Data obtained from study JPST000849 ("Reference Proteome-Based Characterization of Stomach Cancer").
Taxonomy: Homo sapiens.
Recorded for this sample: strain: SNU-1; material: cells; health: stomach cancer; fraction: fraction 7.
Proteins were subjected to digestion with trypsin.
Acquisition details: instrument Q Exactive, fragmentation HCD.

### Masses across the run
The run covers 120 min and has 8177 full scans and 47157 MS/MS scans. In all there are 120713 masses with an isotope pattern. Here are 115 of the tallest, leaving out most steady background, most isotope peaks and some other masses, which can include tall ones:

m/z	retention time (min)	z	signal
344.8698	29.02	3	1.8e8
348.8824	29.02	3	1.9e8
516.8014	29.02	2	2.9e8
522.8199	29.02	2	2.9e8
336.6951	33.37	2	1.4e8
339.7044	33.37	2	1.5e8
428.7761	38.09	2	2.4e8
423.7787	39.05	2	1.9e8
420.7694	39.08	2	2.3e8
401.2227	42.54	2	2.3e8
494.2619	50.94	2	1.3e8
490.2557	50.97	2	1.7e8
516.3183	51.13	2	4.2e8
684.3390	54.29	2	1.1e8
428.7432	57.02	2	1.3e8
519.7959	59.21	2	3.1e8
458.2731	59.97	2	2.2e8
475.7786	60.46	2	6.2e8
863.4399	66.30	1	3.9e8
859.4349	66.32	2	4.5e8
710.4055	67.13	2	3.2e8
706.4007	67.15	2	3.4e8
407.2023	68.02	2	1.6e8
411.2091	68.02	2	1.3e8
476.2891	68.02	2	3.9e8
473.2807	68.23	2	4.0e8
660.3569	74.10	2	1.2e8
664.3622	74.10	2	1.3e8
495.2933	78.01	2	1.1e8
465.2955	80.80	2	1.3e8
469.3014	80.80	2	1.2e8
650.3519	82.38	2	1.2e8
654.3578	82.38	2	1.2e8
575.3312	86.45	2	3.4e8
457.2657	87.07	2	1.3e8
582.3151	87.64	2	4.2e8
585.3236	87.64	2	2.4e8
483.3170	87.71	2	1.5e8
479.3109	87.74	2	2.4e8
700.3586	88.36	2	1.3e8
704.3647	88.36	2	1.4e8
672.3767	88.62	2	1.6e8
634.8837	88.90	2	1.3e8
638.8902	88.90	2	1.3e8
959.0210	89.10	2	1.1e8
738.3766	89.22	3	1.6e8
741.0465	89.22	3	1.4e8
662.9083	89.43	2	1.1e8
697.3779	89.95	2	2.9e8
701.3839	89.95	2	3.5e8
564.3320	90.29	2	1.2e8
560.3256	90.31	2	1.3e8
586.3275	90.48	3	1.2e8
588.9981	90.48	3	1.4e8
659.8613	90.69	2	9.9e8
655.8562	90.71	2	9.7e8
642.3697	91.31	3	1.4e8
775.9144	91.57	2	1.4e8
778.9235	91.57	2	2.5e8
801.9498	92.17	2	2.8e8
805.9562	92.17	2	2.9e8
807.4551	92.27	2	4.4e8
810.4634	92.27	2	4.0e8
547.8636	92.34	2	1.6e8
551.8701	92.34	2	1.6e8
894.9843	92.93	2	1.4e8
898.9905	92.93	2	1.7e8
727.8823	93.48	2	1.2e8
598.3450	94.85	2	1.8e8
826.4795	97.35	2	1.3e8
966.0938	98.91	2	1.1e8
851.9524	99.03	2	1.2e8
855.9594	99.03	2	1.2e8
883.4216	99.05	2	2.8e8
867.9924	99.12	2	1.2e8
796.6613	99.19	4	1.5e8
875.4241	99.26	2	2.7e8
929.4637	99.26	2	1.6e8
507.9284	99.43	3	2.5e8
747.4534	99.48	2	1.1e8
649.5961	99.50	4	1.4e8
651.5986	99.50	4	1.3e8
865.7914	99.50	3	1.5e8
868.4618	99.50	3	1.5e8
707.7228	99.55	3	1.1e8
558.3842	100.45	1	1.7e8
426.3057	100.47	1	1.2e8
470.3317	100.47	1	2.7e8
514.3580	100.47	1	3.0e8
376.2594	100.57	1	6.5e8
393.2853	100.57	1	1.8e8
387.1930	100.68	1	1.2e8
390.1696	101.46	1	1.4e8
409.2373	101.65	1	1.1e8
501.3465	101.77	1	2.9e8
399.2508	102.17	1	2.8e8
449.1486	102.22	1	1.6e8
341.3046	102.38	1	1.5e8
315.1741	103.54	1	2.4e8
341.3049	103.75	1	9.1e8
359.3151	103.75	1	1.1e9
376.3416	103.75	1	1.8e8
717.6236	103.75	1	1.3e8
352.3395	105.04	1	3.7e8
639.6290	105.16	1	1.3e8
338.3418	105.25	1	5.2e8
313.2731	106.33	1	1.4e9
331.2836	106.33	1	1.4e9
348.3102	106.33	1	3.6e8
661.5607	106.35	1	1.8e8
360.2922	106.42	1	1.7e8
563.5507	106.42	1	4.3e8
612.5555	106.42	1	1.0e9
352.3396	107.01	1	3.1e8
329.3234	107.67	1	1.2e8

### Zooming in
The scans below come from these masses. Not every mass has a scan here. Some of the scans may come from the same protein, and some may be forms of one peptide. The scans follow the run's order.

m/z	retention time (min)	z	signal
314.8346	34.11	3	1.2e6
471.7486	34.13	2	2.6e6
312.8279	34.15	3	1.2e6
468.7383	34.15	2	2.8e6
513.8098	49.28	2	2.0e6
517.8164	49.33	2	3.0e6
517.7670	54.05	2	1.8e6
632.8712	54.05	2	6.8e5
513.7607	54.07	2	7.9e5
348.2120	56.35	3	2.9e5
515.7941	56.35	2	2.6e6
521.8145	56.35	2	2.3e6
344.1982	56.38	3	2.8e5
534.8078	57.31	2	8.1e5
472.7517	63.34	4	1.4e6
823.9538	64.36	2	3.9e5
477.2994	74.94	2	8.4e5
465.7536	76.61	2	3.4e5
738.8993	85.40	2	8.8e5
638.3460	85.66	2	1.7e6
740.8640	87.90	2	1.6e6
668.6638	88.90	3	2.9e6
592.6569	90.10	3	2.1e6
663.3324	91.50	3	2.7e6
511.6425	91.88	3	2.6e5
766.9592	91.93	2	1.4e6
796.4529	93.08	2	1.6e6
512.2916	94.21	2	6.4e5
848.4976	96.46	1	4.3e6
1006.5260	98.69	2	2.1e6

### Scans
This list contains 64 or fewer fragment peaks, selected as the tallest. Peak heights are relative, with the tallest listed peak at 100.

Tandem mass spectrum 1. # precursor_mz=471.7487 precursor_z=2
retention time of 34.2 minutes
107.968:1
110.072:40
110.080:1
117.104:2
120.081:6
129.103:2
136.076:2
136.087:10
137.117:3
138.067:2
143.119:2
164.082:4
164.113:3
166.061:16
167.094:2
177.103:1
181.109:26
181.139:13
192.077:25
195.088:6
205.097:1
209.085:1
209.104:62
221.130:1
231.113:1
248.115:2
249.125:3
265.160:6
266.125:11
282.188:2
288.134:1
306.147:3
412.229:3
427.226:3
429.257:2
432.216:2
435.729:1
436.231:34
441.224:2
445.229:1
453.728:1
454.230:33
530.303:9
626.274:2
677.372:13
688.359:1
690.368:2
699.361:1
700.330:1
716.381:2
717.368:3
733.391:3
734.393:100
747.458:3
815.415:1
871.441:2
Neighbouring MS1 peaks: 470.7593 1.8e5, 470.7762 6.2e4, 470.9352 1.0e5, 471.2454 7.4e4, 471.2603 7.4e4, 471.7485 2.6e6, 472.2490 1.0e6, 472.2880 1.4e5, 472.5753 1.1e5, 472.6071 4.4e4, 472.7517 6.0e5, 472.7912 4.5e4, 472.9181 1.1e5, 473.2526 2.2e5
Peptide matches:
- AHGFTFTR(+6) (very high)
Protein: Pyruvate dehydrogenase E1 component subunit alpha, somatic form, mitochondrial (PDHA1, P08559)
Peaks accounted for:
ion	m/z
imm H	110.072
imm F	120.081
y1-NH3	164.113
int(HG-CO)	167.094
int(GF-CO)	177.103
a2	181.109
y1	181.139
int(HG)	195.088
int(GF)	205.097
b2	209.104
int(FT-CO)	221.130
int(FT-H2O)	231.113
b3-H2O	248.115
int(FT)	249.125
y2-NH3	265.160
b3	266.125
y2	282.188
int(GFT-H2O)	288.134
int(GFT)	306.147
y3-NH3	412.229
y7-H2O^2+	427.226
y3	429.257
y7^2+	436.231
y4	530.303
y5	677.372
y6-H2O	716.381
y6-NH3	717.368
y6	734.393

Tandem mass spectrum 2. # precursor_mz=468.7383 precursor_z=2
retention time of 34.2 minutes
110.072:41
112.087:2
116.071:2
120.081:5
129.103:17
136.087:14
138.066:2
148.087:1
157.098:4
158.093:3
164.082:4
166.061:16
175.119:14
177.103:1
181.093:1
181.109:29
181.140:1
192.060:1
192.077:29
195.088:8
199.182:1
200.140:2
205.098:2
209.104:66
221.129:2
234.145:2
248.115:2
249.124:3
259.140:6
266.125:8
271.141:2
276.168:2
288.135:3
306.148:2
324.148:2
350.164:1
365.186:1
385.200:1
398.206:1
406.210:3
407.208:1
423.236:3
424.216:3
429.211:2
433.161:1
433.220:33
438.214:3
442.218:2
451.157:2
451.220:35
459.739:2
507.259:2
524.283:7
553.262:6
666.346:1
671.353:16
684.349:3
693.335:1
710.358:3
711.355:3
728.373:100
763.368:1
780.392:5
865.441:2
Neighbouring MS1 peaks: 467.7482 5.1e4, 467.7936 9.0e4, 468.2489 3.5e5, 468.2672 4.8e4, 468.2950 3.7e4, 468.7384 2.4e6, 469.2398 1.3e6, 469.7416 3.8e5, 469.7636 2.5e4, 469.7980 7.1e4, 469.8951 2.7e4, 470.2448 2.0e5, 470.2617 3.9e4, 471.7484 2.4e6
Relative to scan 1, the neutral mass is about 6.02 Da lighter. Recurring here: scan 1's b2 and b3. Moved by the same mass: that scan's y1 to 175.119, y2 to 276.168, y3 to 423.236, y4 to 524.283, y5 to 671.353.
Peptide matches:
- AHGFTFTR (very high)
Protein: Pyruvate dehydrogenase E1 component subunit alpha, somatic form, mitochondrial (PDHA1, P08559)
Peaks accounted for:
ion	m/z
imm H	110.072
imm R-NH3	112.087
imm F	120.081
y1-NH3	158.093
y1	175.119
int(GF-CO)	177.103
a2	181.109
int(HG)	195.088
int(GF)	205.098
b2	209.104
int(FT-CO)	221.129
b3-H2O	248.115
int(FT)	249.124
y2-NH3	259.140
b3	266.125
y2	276.168
int(GFT-H2O)	288.135
int(GFT)	306.148
y3-NH3	406.210
y3	423.236
y7-H2O^2+	424.216
y7^2+	433.220
y4-NH3	507.259
y4	524.283
y5	671.353
y6-H2O	710.358
y6	728.373
y7	865.441

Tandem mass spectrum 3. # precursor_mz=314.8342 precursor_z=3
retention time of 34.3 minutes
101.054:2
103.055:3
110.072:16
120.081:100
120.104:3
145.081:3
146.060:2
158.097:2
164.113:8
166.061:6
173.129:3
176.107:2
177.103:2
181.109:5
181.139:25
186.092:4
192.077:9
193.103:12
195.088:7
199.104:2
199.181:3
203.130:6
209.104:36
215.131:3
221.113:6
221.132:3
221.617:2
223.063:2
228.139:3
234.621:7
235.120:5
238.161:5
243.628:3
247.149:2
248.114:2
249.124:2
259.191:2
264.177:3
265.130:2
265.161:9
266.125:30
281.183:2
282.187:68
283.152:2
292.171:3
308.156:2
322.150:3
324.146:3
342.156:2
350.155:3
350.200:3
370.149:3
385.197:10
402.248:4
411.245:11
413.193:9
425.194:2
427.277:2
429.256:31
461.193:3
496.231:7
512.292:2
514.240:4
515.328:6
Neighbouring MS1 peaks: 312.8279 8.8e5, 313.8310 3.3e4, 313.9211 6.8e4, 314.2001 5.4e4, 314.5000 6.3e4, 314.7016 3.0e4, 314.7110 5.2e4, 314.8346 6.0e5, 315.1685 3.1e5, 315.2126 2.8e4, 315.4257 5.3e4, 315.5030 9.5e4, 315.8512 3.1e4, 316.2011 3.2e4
The same neutral mass as scan 1, in a different charge state and at about the same time. Recurring here: that scan's b2, b3, y1, y2 and y3.
Peptide matches:
- AHGFTFTR(+6) (very high)
Protein: Pyruvate dehydrogenase E1 component subunit alpha, somatic form, mitochondrial (PDHA1, P08559)
Peaks accounted for:
ion	m/z
imm H	110.072
imm F	120.081
y1-NH3	164.113
a2	181.109
y1	181.139
int(HG)	195.088
b2	209.104
y3^2+	215.131
b3-H2O	248.114
int(FT)	249.124
y2-H2O	264.177
y2-NH3	265.161
b3	266.125
y2	282.187
b6-H2O^2+	322.150
int(HGF)	342.156
a4	385.197
y3-H2O	411.245
b4	413.193
y3	429.256
b5-H2O	496.231
y4-H2O	512.292
b5	514.240

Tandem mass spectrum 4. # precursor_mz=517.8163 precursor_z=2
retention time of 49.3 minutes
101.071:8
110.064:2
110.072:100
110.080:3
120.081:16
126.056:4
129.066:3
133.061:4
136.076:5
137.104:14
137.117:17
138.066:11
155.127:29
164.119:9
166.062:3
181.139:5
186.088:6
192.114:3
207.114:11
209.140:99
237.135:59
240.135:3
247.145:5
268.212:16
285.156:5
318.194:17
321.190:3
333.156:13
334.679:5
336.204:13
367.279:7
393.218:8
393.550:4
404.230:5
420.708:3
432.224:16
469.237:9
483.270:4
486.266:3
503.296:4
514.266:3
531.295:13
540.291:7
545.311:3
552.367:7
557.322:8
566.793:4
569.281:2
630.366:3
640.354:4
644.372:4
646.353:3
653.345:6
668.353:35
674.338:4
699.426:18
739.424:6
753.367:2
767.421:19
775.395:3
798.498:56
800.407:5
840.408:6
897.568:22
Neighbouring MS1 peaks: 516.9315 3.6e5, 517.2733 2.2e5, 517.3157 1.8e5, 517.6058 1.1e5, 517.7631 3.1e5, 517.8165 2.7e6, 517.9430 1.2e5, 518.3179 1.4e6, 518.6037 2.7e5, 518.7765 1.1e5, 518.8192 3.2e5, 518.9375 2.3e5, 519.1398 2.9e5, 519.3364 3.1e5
Peptide matches:
- HVVFGQVIK(+8) (very high)
Protein: Peptidyl-prolyl cis-trans isomerase D (PPID, Q08752)
Peaks accounted for:
ion	m/z
imm Q	101.071
imm H	110.072
imm F	120.081
y1-H2O	137.117
y1	155.127
int(GQ)	186.088
a2	209.140
b2	237.135
int(VF)	247.145
y2	268.212
int(GQV)	285.156
b3-H2O	318.194
int(FGQ)	333.156
b6^2+	334.679
b3	336.204
y3	367.279
int(VFGQ)	432.224
b4	483.270
b5	540.291
a6	640.354
b6	668.353
y6	699.426
a7	739.424
b7	767.421
y7	798.498
y8	897.568

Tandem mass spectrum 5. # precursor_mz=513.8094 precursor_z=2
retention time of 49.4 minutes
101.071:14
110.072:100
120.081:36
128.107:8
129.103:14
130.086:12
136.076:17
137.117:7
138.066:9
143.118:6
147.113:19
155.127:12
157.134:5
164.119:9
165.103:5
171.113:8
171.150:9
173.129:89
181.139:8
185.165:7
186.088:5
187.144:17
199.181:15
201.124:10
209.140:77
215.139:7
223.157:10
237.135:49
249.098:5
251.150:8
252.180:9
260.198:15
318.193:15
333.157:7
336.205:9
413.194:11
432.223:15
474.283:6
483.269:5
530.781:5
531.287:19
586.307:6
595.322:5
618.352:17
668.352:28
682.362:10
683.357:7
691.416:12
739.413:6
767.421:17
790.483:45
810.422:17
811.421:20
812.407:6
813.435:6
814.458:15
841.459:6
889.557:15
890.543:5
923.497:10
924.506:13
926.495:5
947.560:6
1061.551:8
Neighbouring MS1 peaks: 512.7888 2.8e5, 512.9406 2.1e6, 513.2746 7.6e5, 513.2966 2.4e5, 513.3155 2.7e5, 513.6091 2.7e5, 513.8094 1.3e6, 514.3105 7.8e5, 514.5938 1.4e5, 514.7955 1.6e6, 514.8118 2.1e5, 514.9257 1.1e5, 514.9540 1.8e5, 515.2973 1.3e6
Relative to scan 4, the neutral mass is about 8.01 Da lighter. Shared peaks include scan 4's b2, b3, b4, b6 and b7. Moved by the same mass: that scan's y1 to 147.113, y2 to 260.198, y6 to 691.416, y7 to 790.483, y8 to 889.557.
Peptide matches:
- HVVFGQVIK (very high)
Protein: Peptidyl-prolyl cis-trans isomerase D (PPID, Q08752)
Peaks accounted for:
ion	m/z
imm Q	101.071
imm H	110.072
imm F	120.081
y1-H2O	129.103
y1-NH3	130.086
y1	147.113
int(GQ)	186.088
a2	209.140
b2	237.135
y2	260.198
b3-H2O	318.193
int(FGQ)	333.157
b3	336.205
int(VFGQ)	432.223
b4	483.269
b6	668.352
y6	691.416
b7	767.421
y7	790.483
y8	889.557

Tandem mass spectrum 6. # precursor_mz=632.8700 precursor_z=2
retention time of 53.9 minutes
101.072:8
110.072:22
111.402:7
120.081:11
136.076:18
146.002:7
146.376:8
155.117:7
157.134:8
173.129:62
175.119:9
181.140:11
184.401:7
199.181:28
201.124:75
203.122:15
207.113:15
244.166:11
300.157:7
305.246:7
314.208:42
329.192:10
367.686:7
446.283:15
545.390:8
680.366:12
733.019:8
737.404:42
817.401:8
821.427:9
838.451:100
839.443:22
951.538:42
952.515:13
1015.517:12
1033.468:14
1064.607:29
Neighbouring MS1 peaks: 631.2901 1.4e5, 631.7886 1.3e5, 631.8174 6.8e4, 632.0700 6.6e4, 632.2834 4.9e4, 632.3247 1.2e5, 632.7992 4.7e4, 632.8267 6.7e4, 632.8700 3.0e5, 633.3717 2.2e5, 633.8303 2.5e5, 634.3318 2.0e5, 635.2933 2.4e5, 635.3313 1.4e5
Peptide matches:
- TVLITGANSGLGR(+6) (very high)
Protein: Retinol dehydrogenase 14 (RDH14, Q9HBH5)
Peaks accounted for:
ion	m/z
a2	173.129
y1	181.140
b2	201.124
b3	314.208
y8	737.404
y9-NH3	821.427
y9	838.451
y10	951.538
y11	1064.607

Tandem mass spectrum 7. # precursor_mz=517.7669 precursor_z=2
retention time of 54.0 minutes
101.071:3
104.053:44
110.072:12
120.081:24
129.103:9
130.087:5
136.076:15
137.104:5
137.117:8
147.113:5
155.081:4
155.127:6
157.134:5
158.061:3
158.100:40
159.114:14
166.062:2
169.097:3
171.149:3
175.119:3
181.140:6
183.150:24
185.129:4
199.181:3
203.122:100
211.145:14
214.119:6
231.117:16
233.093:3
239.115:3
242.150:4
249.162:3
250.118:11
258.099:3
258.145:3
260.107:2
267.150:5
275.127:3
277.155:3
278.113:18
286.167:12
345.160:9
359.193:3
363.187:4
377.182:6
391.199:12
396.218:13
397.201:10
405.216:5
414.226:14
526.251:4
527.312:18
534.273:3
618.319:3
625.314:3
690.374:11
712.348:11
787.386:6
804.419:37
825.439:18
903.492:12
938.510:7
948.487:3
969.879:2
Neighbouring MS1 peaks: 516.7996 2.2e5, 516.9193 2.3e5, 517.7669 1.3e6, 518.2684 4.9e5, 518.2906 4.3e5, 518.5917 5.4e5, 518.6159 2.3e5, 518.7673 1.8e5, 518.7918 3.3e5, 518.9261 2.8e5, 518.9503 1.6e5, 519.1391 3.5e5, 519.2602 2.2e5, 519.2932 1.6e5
Peptide matches:
- MVNYIQMK(+8) (very high)
Protein: Twinfilin-2 (TWF2, Q6IBS0)
Peaks accounted for:
ion	m/z
imm Q	101.071
imm M	104.053
imm Y	136.076
y1-H2O	137.117
y1	155.127
a2	203.122
int(VN)	214.119
b2	231.117
int(IQ)	242.150
int(YI-CO)	249.162
int(NY-CO)	250.118
int(QM)	260.107
int(YI)	277.155
int(NY)	278.113
y2	286.167
b3	345.160
int(VNY)	377.182
int(NYI)	391.199
y3-H2O	396.218
y3-NH3	397.201
int(YIQ)	405.216
y3	414.226
y4	527.312
y5	690.374
y6-NH3	787.386
y6	804.419
y7	903.492

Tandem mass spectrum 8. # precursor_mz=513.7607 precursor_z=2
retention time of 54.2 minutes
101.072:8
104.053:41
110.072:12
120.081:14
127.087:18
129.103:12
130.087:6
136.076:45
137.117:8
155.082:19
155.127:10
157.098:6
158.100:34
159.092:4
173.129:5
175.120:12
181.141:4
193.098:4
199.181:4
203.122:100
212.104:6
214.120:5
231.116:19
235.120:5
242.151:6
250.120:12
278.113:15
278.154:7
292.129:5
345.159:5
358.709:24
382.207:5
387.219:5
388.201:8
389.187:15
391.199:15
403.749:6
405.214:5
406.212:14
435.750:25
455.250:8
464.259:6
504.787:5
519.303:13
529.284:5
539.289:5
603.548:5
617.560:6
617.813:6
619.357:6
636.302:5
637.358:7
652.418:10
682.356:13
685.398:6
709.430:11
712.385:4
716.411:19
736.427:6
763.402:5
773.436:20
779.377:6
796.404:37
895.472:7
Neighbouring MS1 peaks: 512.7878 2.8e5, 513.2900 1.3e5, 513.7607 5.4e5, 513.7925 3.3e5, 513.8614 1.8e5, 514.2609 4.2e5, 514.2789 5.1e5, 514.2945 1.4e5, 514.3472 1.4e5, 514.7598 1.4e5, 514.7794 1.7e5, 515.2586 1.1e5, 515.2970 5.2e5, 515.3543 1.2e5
Compared with scan 7, this peptide measures about 8.01 Da lighter. Recurring here: that scan's b2 and b3. Shifted by that mass: that scan's y2 to 278.154, y3 to 406.212, y5 to 682.356, y6 to 796.404, y7 to 895.472.
Peptide matches:
- MVNYIQMK (very high)
Protein: Twinfilin-2 (TWF2, Q6IBS0)
Peaks accounted for:
ion	m/z
imm Q	101.072
imm M	104.053
y1-H2O	129.103
y1-NH3	130.087
imm Y	136.076
a2	203.122
int(VN)	214.120
b2	231.116
int(IQ)	242.151
int(NY-CO)	250.120
int(NY)	278.113
y2	278.154
b3	345.159
y3-H2O	388.201
y3-NH3	389.187
int(NYI)	391.199
int(YIQ)	405.214
y3	406.212
y5	682.356
y6-NH3	779.377
y6	796.404
y7	895.472

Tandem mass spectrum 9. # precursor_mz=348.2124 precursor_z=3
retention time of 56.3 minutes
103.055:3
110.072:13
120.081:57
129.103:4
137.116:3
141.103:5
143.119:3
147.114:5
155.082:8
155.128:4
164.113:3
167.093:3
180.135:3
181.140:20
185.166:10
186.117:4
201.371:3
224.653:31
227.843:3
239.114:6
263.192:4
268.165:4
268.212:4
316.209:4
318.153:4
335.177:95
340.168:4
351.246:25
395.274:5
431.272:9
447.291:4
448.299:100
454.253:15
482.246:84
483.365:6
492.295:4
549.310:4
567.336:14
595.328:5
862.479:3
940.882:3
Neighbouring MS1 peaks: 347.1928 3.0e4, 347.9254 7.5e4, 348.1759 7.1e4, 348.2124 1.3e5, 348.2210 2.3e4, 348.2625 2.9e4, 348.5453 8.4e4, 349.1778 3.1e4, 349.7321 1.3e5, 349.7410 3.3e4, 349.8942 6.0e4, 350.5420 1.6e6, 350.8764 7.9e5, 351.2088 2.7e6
Peptide matches:
- R(+6)GDFIPGLR(+6) (very high)
Protein: Pyruvate dehydrogenase E1 component subunit alpha, somatic form, mitochondrial (PDHA1, P08559)
Peaks accounted for:
ion	m/z
imm F	120.081
int(PG)	155.082
y1-NH3	164.113
y1	181.140
y4^2+	224.653
int(IPG)	268.165
b3-NH3	318.153
b3	335.177
y3	351.246
y4-NH3	431.272
y4	448.299
a4	454.253
b4	482.246
a5	567.336
b5	595.328

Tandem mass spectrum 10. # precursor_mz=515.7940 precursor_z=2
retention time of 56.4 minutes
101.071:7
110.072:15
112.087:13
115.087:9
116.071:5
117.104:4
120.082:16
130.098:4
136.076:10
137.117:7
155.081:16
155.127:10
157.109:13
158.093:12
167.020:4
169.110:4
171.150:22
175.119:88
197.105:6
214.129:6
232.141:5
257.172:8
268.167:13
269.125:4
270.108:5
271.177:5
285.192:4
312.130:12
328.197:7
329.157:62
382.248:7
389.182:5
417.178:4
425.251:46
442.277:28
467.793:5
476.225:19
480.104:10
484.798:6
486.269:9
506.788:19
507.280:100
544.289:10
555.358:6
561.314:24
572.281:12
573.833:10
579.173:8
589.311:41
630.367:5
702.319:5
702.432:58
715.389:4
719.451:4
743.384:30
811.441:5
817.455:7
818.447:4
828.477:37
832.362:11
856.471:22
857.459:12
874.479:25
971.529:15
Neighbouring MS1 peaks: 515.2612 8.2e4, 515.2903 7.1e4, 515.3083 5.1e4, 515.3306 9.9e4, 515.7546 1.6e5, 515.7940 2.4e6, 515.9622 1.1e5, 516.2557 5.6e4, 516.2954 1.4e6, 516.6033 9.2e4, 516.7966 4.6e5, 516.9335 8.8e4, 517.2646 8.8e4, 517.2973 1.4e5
Peptide matches:
- RGDFIPGLR (very high)
Protein: Pyruvate dehydrogenase E1 component subunit alpha, somatic form, mitochondrial (PDHA1, P08559)
Peaks accounted for:
ion	m/z
imm R-NH3	112.087
imm F	120.082
int(PG)	155.081
y1-H2O	157.109
y1-NH3	158.093
y1	175.119
b2-NH3	197.105
b2	214.129
int(IPG)	268.167
y2-NH3	271.177
b3-NH3	312.130
y3-NH3	328.197
b3	329.157
y4-NH3	425.251
y4	442.277
b4	476.225
precursor-H2O^2+	506.788
precursor-NH3^2+	507.280
y5	555.358
a5	561.314
b5-NH3	572.281
b5	589.311
y6	702.432
a7	715.389
b7	743.384
y7	817.455
a8	828.477
b8	856.471
y8-NH3	857.459
y8	874.479

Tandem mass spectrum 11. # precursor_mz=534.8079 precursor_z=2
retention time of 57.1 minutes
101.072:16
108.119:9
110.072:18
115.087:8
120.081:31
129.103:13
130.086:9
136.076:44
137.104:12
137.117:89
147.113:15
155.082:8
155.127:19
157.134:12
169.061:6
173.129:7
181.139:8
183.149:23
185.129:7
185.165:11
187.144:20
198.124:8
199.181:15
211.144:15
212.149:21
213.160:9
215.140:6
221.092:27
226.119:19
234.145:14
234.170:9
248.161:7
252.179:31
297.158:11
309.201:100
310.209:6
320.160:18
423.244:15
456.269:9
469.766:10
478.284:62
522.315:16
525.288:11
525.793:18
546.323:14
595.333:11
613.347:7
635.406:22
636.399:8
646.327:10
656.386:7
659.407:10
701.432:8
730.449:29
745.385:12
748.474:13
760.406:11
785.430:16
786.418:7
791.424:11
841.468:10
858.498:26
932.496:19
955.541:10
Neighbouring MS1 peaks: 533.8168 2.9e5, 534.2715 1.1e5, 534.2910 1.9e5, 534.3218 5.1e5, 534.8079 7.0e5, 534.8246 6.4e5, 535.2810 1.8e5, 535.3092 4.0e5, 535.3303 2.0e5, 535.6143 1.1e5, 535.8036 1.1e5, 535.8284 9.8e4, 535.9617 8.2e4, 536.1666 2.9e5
Peptide matches:
- K(+8)FESLFPGK(+8) (very high)
Protein: Protein flightless-1 homolog (FLII, Q13045)
Peaks accounted for:
ion	m/z
imm F	120.081
y1-H2O	137.117
y1	155.127
y2	212.149
y3	309.201
y4	456.269
b5-H2O	595.333
b5	613.347
y6	656.386
b6	760.406
y7	785.430
y8	932.496

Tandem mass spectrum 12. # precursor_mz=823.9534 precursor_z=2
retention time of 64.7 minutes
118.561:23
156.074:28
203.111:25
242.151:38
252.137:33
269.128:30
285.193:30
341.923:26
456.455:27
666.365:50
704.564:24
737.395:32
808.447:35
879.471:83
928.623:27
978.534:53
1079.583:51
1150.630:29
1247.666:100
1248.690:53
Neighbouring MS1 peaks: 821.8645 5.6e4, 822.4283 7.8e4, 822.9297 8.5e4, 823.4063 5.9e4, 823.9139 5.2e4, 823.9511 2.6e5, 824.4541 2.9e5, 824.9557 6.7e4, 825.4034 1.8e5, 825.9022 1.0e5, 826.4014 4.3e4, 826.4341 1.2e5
Peptide matches:
- LAGASPATVAAAAAAGSGPK(+8) (high)
Protein: Protein flightless-1 homolog (FLII, Q13045)
Peaks accounted for:
ion	m/z
b3	242.151
y8	666.365
y9	737.395
y10	808.447
y11	879.471
y12	978.534
y13	1079.583
y14	1150.630
y15	1247.666

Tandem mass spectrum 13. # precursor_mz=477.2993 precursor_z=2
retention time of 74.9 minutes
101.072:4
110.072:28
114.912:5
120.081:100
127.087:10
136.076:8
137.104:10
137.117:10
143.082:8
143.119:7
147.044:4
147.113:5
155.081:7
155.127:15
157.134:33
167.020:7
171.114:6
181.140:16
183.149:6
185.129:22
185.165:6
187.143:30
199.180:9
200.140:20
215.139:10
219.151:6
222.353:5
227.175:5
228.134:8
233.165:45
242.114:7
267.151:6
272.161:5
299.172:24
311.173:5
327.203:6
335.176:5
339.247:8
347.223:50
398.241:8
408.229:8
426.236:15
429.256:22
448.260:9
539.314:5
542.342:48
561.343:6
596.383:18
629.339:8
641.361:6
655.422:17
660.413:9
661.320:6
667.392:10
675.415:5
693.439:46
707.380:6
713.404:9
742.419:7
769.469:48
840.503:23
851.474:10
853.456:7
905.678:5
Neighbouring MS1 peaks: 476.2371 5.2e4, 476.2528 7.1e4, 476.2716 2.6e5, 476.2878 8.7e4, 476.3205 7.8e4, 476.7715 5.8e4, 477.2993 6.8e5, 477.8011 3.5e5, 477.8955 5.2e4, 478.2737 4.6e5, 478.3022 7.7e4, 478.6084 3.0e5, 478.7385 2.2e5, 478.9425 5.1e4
Peptide matches:
- LANILFTR(+6) (very high)
Protein: Retinol dehydrogenase 14 (RDH14, Q9HBH5)
Peaks accounted for:
ion	m/z
imm F	120.081
a2	157.134
y1	181.140
b2	185.129
b3	299.172
y3	429.256
y4	542.342
y5	655.422
y6	769.469
y7	840.503

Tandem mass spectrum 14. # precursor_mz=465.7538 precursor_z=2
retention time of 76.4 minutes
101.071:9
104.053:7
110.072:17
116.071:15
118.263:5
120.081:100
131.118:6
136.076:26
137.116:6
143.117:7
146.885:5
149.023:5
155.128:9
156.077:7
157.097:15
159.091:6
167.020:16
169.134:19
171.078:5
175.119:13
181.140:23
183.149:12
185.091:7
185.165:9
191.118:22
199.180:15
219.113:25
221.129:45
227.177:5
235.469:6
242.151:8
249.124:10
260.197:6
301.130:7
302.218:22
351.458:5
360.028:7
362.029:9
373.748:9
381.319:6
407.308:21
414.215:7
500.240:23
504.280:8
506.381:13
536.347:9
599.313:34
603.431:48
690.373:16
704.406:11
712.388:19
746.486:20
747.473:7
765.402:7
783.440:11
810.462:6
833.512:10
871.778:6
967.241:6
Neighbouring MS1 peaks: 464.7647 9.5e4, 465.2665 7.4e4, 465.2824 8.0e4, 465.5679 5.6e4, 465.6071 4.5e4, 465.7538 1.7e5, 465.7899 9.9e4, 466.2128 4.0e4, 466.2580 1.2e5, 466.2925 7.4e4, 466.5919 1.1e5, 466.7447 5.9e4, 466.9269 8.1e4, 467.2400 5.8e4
Peptide matches:
- FAIVMMGR(+6) (very high)
Protein: Ubiquitin carboxyl-terminal hydrolase 7 (USP7, Q93009)
Peaks accounted for:
ion	m/z
imm M	104.053
imm F	120.081
y1	181.140
a2	191.118
b2	219.113
y4	500.240
y5	599.313
y6	712.388
y7	783.440

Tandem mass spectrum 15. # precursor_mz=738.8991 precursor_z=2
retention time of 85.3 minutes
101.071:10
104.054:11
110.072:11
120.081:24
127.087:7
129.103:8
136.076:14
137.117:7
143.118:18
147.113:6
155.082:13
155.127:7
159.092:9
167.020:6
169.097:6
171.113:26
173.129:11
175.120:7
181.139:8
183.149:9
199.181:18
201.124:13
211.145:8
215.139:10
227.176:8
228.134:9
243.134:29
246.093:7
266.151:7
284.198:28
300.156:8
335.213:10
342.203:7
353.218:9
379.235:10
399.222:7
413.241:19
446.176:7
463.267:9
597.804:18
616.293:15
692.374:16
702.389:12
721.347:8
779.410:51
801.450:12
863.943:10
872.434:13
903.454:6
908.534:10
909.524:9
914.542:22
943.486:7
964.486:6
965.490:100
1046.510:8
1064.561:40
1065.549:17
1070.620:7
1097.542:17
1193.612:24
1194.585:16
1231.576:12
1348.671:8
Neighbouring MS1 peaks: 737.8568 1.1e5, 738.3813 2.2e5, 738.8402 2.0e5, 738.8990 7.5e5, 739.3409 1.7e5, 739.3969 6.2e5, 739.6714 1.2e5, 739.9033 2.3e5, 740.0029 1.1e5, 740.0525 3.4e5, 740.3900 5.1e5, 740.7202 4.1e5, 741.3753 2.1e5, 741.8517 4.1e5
Peptide matches:
- GILEVWSTQQGPR(+6) (very high)
Protein: Rab3 GTPase-activating protein non-catalytic subunit (RAB3GAP2, Q9H2M9)
Peaks accounted for:
ion	m/z
imm Q	101.071
a2	143.118
imm W	159.092
b2	171.113
y1	181.139
b3	284.198
y3	335.213
int(LEV)	342.203
b4	413.241
y4	463.267
y6	692.374
y7	779.410
y8	965.490
y9	1064.561
y10	1193.612

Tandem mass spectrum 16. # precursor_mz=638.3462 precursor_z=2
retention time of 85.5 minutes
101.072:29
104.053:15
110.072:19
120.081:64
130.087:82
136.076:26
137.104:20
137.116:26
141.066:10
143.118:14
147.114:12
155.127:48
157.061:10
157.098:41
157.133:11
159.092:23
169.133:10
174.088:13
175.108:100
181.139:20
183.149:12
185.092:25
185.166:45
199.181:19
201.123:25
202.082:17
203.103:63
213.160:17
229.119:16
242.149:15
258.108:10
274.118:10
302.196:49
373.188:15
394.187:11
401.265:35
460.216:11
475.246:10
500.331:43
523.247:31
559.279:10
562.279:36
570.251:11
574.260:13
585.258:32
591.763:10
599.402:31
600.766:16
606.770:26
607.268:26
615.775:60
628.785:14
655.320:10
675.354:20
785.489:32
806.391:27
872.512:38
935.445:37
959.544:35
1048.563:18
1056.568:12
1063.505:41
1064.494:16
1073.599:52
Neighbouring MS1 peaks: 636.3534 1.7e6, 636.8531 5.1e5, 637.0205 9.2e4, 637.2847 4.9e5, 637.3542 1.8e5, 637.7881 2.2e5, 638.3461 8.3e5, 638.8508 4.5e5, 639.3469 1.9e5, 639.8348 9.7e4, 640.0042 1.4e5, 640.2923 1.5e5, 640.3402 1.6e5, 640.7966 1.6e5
Peptide matches:
- TTNSSWVVVFK(+8) (very high)
Protein: Phosphatidylinositol-binding clathrin assembly protein (PICALM, Q13492)
Peaks accounted for:
ion	m/z
imm F	120.081
y1-H2O	137.116
y1	155.127
imm W	159.092
a2	175.108
b2-H2O	185.092
b2	203.103
y2	302.196
int(SWV)	373.188
y3	401.265
int(SSWV)	460.216
y4	500.331
y5	599.402
y6	785.489
y7	872.512
y8	959.544
y9-NH3	1056.568
y9	1073.599

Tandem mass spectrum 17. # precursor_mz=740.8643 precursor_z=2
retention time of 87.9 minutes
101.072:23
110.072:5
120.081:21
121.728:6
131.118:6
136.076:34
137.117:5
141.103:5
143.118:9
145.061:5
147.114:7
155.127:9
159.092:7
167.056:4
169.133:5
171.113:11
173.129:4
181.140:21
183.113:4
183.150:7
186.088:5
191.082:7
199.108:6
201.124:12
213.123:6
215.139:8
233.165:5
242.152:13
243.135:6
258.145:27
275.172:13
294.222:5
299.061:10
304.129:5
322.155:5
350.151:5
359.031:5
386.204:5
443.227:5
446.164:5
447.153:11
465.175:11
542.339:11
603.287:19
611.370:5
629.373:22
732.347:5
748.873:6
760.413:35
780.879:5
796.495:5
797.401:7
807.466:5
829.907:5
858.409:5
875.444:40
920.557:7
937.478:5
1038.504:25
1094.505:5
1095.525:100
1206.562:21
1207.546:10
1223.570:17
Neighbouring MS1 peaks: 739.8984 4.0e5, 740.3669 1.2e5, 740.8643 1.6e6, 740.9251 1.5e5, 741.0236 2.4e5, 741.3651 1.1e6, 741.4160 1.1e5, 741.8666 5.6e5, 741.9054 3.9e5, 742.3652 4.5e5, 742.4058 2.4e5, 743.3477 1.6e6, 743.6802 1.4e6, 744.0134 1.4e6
Peptide matches:
- SGLQGYDMSTFIR(+6) (very high)
Protein: Phosphatidylinositol-binding clathrin assembly protein (PICALM, Q13492)
Peaks accounted for:
ion	m/z
imm Q	101.072
imm F	120.081
imm Y	136.076
int(GL-CO)	143.118
b2	145.061
int(GL)	171.113
y1	181.140
int(QG)	186.088
int(LQ)	242.152
b3	258.145
y2	294.222
b4	386.204
b5	443.227
y4	542.339
y10-H2O^2+	603.287
y5	629.373
precursor-NH3^2+	732.347
y6	760.413
y7-NH3	858.409
y7	875.444
y8	1038.504
y9	1095.525
y10-NH3	1206.562

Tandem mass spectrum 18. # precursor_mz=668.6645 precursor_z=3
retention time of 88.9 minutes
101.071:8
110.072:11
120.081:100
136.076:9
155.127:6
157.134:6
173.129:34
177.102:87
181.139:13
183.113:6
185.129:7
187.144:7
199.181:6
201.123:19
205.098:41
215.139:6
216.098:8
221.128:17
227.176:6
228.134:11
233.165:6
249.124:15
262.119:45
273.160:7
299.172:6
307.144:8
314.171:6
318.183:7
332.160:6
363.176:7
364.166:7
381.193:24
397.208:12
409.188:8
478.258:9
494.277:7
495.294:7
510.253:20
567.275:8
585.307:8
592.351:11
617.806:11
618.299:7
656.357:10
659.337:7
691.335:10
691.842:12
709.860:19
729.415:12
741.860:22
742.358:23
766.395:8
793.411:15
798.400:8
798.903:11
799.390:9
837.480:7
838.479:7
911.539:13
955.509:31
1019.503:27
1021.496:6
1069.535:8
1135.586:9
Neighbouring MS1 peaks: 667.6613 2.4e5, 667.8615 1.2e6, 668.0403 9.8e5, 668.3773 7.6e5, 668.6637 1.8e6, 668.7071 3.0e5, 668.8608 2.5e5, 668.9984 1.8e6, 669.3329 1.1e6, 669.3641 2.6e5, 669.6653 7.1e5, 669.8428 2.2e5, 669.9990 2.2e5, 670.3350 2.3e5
Peptide matches:
- GFGFITFTNPEHASVAM(ox)R(+6) (very high)
Protein: RNA-binding protein 3 (RBM3, P98179)
Peaks accounted for:
ion	m/z
imm H	110.072
imm F	120.081
a2	177.102
y1	181.139
int(IT-CO)	187.144
b2	205.098
int(IT)	215.139
int(TN)	216.098
int(TF-CO)	221.128
int(TF)	249.124
b3	262.119
int(GFI)	318.183
a4	381.193
y7^2+	397.208
b4	409.188
y9-CH4SO^2+	478.258
y9^2+	510.253
y10^2+	567.275
y5	585.307
y6-CH4SO	592.351
y11^2+	617.806
y6	656.357
y12-CH4SO^2+	659.337
y12^2+	691.335
y12^2+ isotope	691.842
y13-CH4SO^2+	709.860
y7-CH4SO	729.415
y13^2+	741.860
y13^2+ isotope	742.358
y7	793.411
y14^2+	798.400
y14^2+ isotope	798.903
y9-CH4SO	955.509
y9	1019.503

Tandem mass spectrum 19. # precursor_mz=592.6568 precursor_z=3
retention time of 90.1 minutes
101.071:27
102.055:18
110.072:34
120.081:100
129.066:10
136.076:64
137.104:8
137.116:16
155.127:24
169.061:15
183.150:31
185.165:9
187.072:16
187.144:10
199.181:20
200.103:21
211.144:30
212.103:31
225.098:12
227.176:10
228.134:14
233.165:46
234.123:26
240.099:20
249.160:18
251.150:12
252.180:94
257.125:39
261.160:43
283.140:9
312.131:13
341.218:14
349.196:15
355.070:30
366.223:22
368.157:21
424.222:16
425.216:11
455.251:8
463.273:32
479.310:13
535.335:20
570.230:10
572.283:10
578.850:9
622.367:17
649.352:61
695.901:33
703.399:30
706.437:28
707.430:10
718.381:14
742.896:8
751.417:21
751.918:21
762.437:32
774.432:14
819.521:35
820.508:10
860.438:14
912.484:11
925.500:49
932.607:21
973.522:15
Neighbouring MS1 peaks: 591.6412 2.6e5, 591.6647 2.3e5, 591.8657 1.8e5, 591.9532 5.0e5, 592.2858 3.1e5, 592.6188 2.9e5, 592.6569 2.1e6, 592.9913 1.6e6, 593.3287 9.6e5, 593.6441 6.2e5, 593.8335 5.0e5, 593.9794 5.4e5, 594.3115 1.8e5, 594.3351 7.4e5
Peptide matches:
- EGAQFSSHLINLLNPK(+8) (very high)
Protein: Phospholipase A-2-activating protein (PLAA, Q9Y263)
Peaks accounted for:
ion	m/z
imm Q	101.071
a1	102.055
imm H	110.072
imm F	120.081
y1-H2O	137.116
y1	155.127
b2-H2O	169.061
b2	187.072
b3-H2O	240.099
y2	252.180
int(GAQ)	257.125
int(SSH)	312.131
int(LIN)	341.218
y3-NH3	349.196
y3	366.223
b4-H2O	368.157
int(SSHL)	425.216
y4	479.310
y9^2+	535.335
y10^2+	578.850
y11^2+	622.367
y12^2+	695.901
y6	706.437
y13-NH3^2+	751.417
y13-NH3^2+ isotope	751.918
y7	819.521
y8	932.607

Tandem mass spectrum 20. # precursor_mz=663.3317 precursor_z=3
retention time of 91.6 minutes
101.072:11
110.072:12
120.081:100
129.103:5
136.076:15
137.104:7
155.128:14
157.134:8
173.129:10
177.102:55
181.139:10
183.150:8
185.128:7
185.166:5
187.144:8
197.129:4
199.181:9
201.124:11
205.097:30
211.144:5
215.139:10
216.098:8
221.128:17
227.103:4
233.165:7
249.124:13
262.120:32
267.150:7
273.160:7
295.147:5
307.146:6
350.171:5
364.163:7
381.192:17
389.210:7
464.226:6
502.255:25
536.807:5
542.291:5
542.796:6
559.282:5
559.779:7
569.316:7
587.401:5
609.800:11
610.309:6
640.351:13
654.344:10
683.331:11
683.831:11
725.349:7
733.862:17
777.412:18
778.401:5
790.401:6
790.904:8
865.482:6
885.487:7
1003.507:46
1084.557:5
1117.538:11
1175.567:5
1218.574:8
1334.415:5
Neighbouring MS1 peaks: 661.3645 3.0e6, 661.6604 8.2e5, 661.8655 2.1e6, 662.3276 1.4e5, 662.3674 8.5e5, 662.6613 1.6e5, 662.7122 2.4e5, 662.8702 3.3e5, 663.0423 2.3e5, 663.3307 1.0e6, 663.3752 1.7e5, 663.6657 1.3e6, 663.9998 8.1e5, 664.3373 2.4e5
Relative to scan 18, this peptide measures about 16.00 Da lighter. Recurring here: that scan's b2, b3 and y1. Shifted by that mass, divided by the ion's charge: scan 18's y5 to 569.316, y6 to 640.351, y7 to 777.412, y7^2+ to 389.210, y9 to 1003.507.
Peptide matches:
- GFGFITFTNPEHASVAMR(+6) (very high)
Protein: RNA-binding protein 3 (RBM3, P98179)
Peaks accounted for:
ion	m/z
imm H	110.072
imm F	120.081
a2	177.102
y1	181.139
int(IT-CO)	187.144
int(IT-H2O)	197.129
b2	205.097
int(IT)	215.139
int(TN)	216.098
int(TF-CO)	221.128
int(PE)	227.103
int(TF)	249.124
b3	262.120
y2-NH3	295.147
int(TFT)	350.171
int(PEH)	364.163
y7^2+	389.210
y9^2+	502.255
y10^2+	559.282
y5	569.316
y11^2+	609.800
y6	640.351
y12^2+	683.331
y12^2+ isotope	683.831
y13-NH3^2+	725.349
y13^2+	733.862
y7	777.412
y14^2+	790.401
y14^2+ isotope	790.904
y9	1003.507
y10	1117.538

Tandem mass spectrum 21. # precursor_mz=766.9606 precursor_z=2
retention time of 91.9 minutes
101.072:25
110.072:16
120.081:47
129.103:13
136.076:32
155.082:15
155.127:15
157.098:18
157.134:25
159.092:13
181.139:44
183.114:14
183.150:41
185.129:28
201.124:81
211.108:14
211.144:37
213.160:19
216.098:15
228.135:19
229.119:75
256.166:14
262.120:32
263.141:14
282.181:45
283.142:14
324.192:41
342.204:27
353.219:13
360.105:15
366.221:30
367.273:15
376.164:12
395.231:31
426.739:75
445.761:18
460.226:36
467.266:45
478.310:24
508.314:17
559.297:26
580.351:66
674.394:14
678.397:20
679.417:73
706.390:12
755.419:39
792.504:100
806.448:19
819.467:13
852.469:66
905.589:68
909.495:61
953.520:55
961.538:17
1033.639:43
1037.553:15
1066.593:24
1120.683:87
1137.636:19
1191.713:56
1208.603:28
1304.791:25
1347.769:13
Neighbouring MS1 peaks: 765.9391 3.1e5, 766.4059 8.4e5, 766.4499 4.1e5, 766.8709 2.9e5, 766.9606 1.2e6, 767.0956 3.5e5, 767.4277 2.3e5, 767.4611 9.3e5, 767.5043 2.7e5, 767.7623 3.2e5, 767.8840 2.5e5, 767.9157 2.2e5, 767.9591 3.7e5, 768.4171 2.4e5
Peptide matches:
- EVLASQLLVLTGQR(+6) (very high)
Protein: Rab3 GTPase-activating protein non-catalytic subunit (RAB3GAP2, Q9H2M9)
Peaks accounted for:
ion	m/z
imm Q	101.072
int(LA-CO)	157.134
y1	181.139
int(LA)	185.129
a2	201.124
b2-H2O	211.108
int(VL)	213.160
int(SQ)	216.098
b2	229.119
b3-H2O	324.192
b3	342.204
y3	366.221
b4-H2O	395.231
y4	467.266
y9-H2O^2+	508.314
y5	580.351
y6	679.417
y7	792.504
y8	905.589
y9	1033.639
y10	1120.683
y11	1191.713
y12	1304.791

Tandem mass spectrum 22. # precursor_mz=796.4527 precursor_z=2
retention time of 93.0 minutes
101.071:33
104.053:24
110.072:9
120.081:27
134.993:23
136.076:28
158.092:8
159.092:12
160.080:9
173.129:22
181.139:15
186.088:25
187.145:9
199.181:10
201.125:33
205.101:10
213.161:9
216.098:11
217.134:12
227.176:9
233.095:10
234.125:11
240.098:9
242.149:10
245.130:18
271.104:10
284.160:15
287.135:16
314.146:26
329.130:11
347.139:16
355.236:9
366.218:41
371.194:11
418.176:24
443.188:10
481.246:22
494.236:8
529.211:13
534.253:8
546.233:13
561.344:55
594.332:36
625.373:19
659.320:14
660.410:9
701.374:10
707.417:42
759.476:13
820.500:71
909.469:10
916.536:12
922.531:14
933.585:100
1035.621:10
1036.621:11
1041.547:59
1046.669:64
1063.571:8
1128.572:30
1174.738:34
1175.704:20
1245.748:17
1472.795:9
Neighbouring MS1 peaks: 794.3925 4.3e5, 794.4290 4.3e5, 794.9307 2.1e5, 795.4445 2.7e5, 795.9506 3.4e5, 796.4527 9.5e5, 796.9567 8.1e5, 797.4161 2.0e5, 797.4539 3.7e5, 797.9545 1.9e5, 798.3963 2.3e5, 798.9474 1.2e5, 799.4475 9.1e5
Peptide matches:
- MTNAQIILLIDNAR(+6) (very high)
Protein: Keratin, type I cytoskeletal 23 (KRT23, Q9C075) (or a close relative), a common contaminant
Peaks accounted for:
ion	m/z
imm Q	101.071
imm M	104.053
int(NA-CO)	158.092
y1	181.139
int(NA)	186.088
int(II-CO)	199.181
a2	205.101
int(TN)	216.098
int(II)	227.176
b2	233.095
int(QI)	242.149
int(TNA)	287.135
int(NAQ)	314.146
b3-H2O	329.130
b3	347.139
int(QII)	355.236
y3	366.218
b4	418.176
y4	481.246
b5-NH3	529.211
b5	546.233
y5	594.332
b6	659.320
y6	707.417
y7	820.500
y8	933.585
y9	1046.669
y10	1174.738

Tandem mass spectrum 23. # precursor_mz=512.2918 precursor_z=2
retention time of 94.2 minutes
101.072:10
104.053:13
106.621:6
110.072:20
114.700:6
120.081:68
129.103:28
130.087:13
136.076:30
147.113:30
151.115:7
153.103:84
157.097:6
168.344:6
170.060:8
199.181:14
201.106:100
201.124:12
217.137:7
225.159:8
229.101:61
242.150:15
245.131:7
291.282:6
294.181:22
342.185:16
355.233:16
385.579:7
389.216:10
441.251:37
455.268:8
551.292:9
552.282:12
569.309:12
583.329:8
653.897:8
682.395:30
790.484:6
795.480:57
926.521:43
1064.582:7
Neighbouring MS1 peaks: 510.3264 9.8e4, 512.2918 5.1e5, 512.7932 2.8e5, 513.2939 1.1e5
Peptide matches:
- PMLLQFFK (high)
Protein: Ubiquitin carboxyl-terminal hydrolase 7 (USP7, Q93009)
Peaks accounted for:
ion	m/z
imm Q	101.072
imm M	104.053
imm F	120.081
y1-H2O	129.103
y1-NH3	130.087
y1	147.113
a2	201.106
int(ML-CO)	217.137
b2	229.101
int(LQ)	242.150
int(ML)	245.131
y2	294.181
b3	342.185
int(LLQ)	355.233
int(LQF)	389.216
y3	441.251
b4	455.268
y4-NH3	552.282
y4	569.309
b5	583.329
y5	682.395
y6	795.480
y7	926.521

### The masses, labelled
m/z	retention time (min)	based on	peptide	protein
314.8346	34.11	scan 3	AHGFTFTR(+6)	PDHA1
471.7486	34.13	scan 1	AHGFTFTR(+6)	PDHA1
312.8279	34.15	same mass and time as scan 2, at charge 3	AHGFTFTR	PDHA1
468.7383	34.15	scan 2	AHGFTFTR	PDHA1
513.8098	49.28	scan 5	HVVFGQVIK	PPID
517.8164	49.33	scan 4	HVVFGQVIK(+8)	PPID
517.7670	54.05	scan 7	MVNYIQMK(+8)	TWF2
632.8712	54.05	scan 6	TVLITGANSGLGR(+6)	RDH14
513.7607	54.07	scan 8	MVNYIQMK	TWF2
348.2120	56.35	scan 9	R(+6)GDFIPGLR(+6)	PDHA1
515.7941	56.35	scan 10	RGDFIPGLR	PDHA1
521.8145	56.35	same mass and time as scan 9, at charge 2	R(+6)GDFIPGLR(+6)	PDHA1
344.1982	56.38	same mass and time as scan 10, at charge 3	RGDFIPGLR	PDHA1
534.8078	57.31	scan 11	K(+8)FESLFPGK(+8)	FLII
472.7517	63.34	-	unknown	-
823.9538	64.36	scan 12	LAGASPATVAAAAAAGSGPK(+8)	FLII
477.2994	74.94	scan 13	LANILFTR(+6)	RDH14
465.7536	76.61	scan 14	FAIVMMGR(+6)	USP7
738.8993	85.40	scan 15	GILEVWSTQQGPR(+6)	RAB3GAP2
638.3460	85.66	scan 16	TTNSSWVVVFK(+8)	PICALM
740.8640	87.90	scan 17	SGLQGYDMSTFIR(+6)	PICALM
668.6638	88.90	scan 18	GFGFITFTNPEHASVAM(ox)R(+6)	RBM3
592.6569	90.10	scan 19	EGAQFSSHLINLLNPK(+8)	PLAA
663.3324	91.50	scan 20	GFGFITFTNPEHASVAMR(+6)	RBM3
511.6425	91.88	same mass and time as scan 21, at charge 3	EVLASQLLVLTGQR(+6)	RAB3GAP2
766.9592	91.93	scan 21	EVLASQLLVLTGQR(+6)	RAB3GAP2
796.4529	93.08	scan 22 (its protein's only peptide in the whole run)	MTNAQIILLIDNAR(+6)	KRT23 (or a close relative), a contaminant (rests on one peptide)
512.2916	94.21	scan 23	PMLLQFFK	USP7
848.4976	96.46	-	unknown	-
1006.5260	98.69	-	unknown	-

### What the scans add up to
- Scans 1, 2, 3, 9 and 10: 2 peptides of Pyruvate dehydrogenase E1 component subunit alpha, somatic form, mitochondrial (PDHA1, P08559). These scans cover residues 120-127 and 245-253 of its 390 residues.
- Scans 6 and 13: 2 peptides of Retinol dehydrogenase 14 (RDH14, Q9HBH5). These scans cover residues 45-57 and 222-229 of its 336 residues.
- Scans 11 and 12: 2 peptides of Protein flightless-1 homolog (FLII, Q13045). These scans cover residues 402-421 and 1007-1015 of its 1269 residues.
- Scans 14 and 23: 2 peptides of Ubiquitin carboxyl-terminal hydrolase 7 (USP7, Q93009). These scans cover residues 834-841 and 1040-1047 of its 1102 residues.
- Scans 15 and 21: 2 peptides of Rab3 GTPase-activating protein non-catalytic subunit (RAB3GAP2, Q9H2M9). These scans cover residues 473-485 and 1298-1311 of its 1393 residues.
- Scans 16 and 17: 2 peptides of Phosphatidylinositol-binding clathrin assembly protein (PICALM, Q13492). These scans cover residues 67-77 and 113-125 of its 652 residues.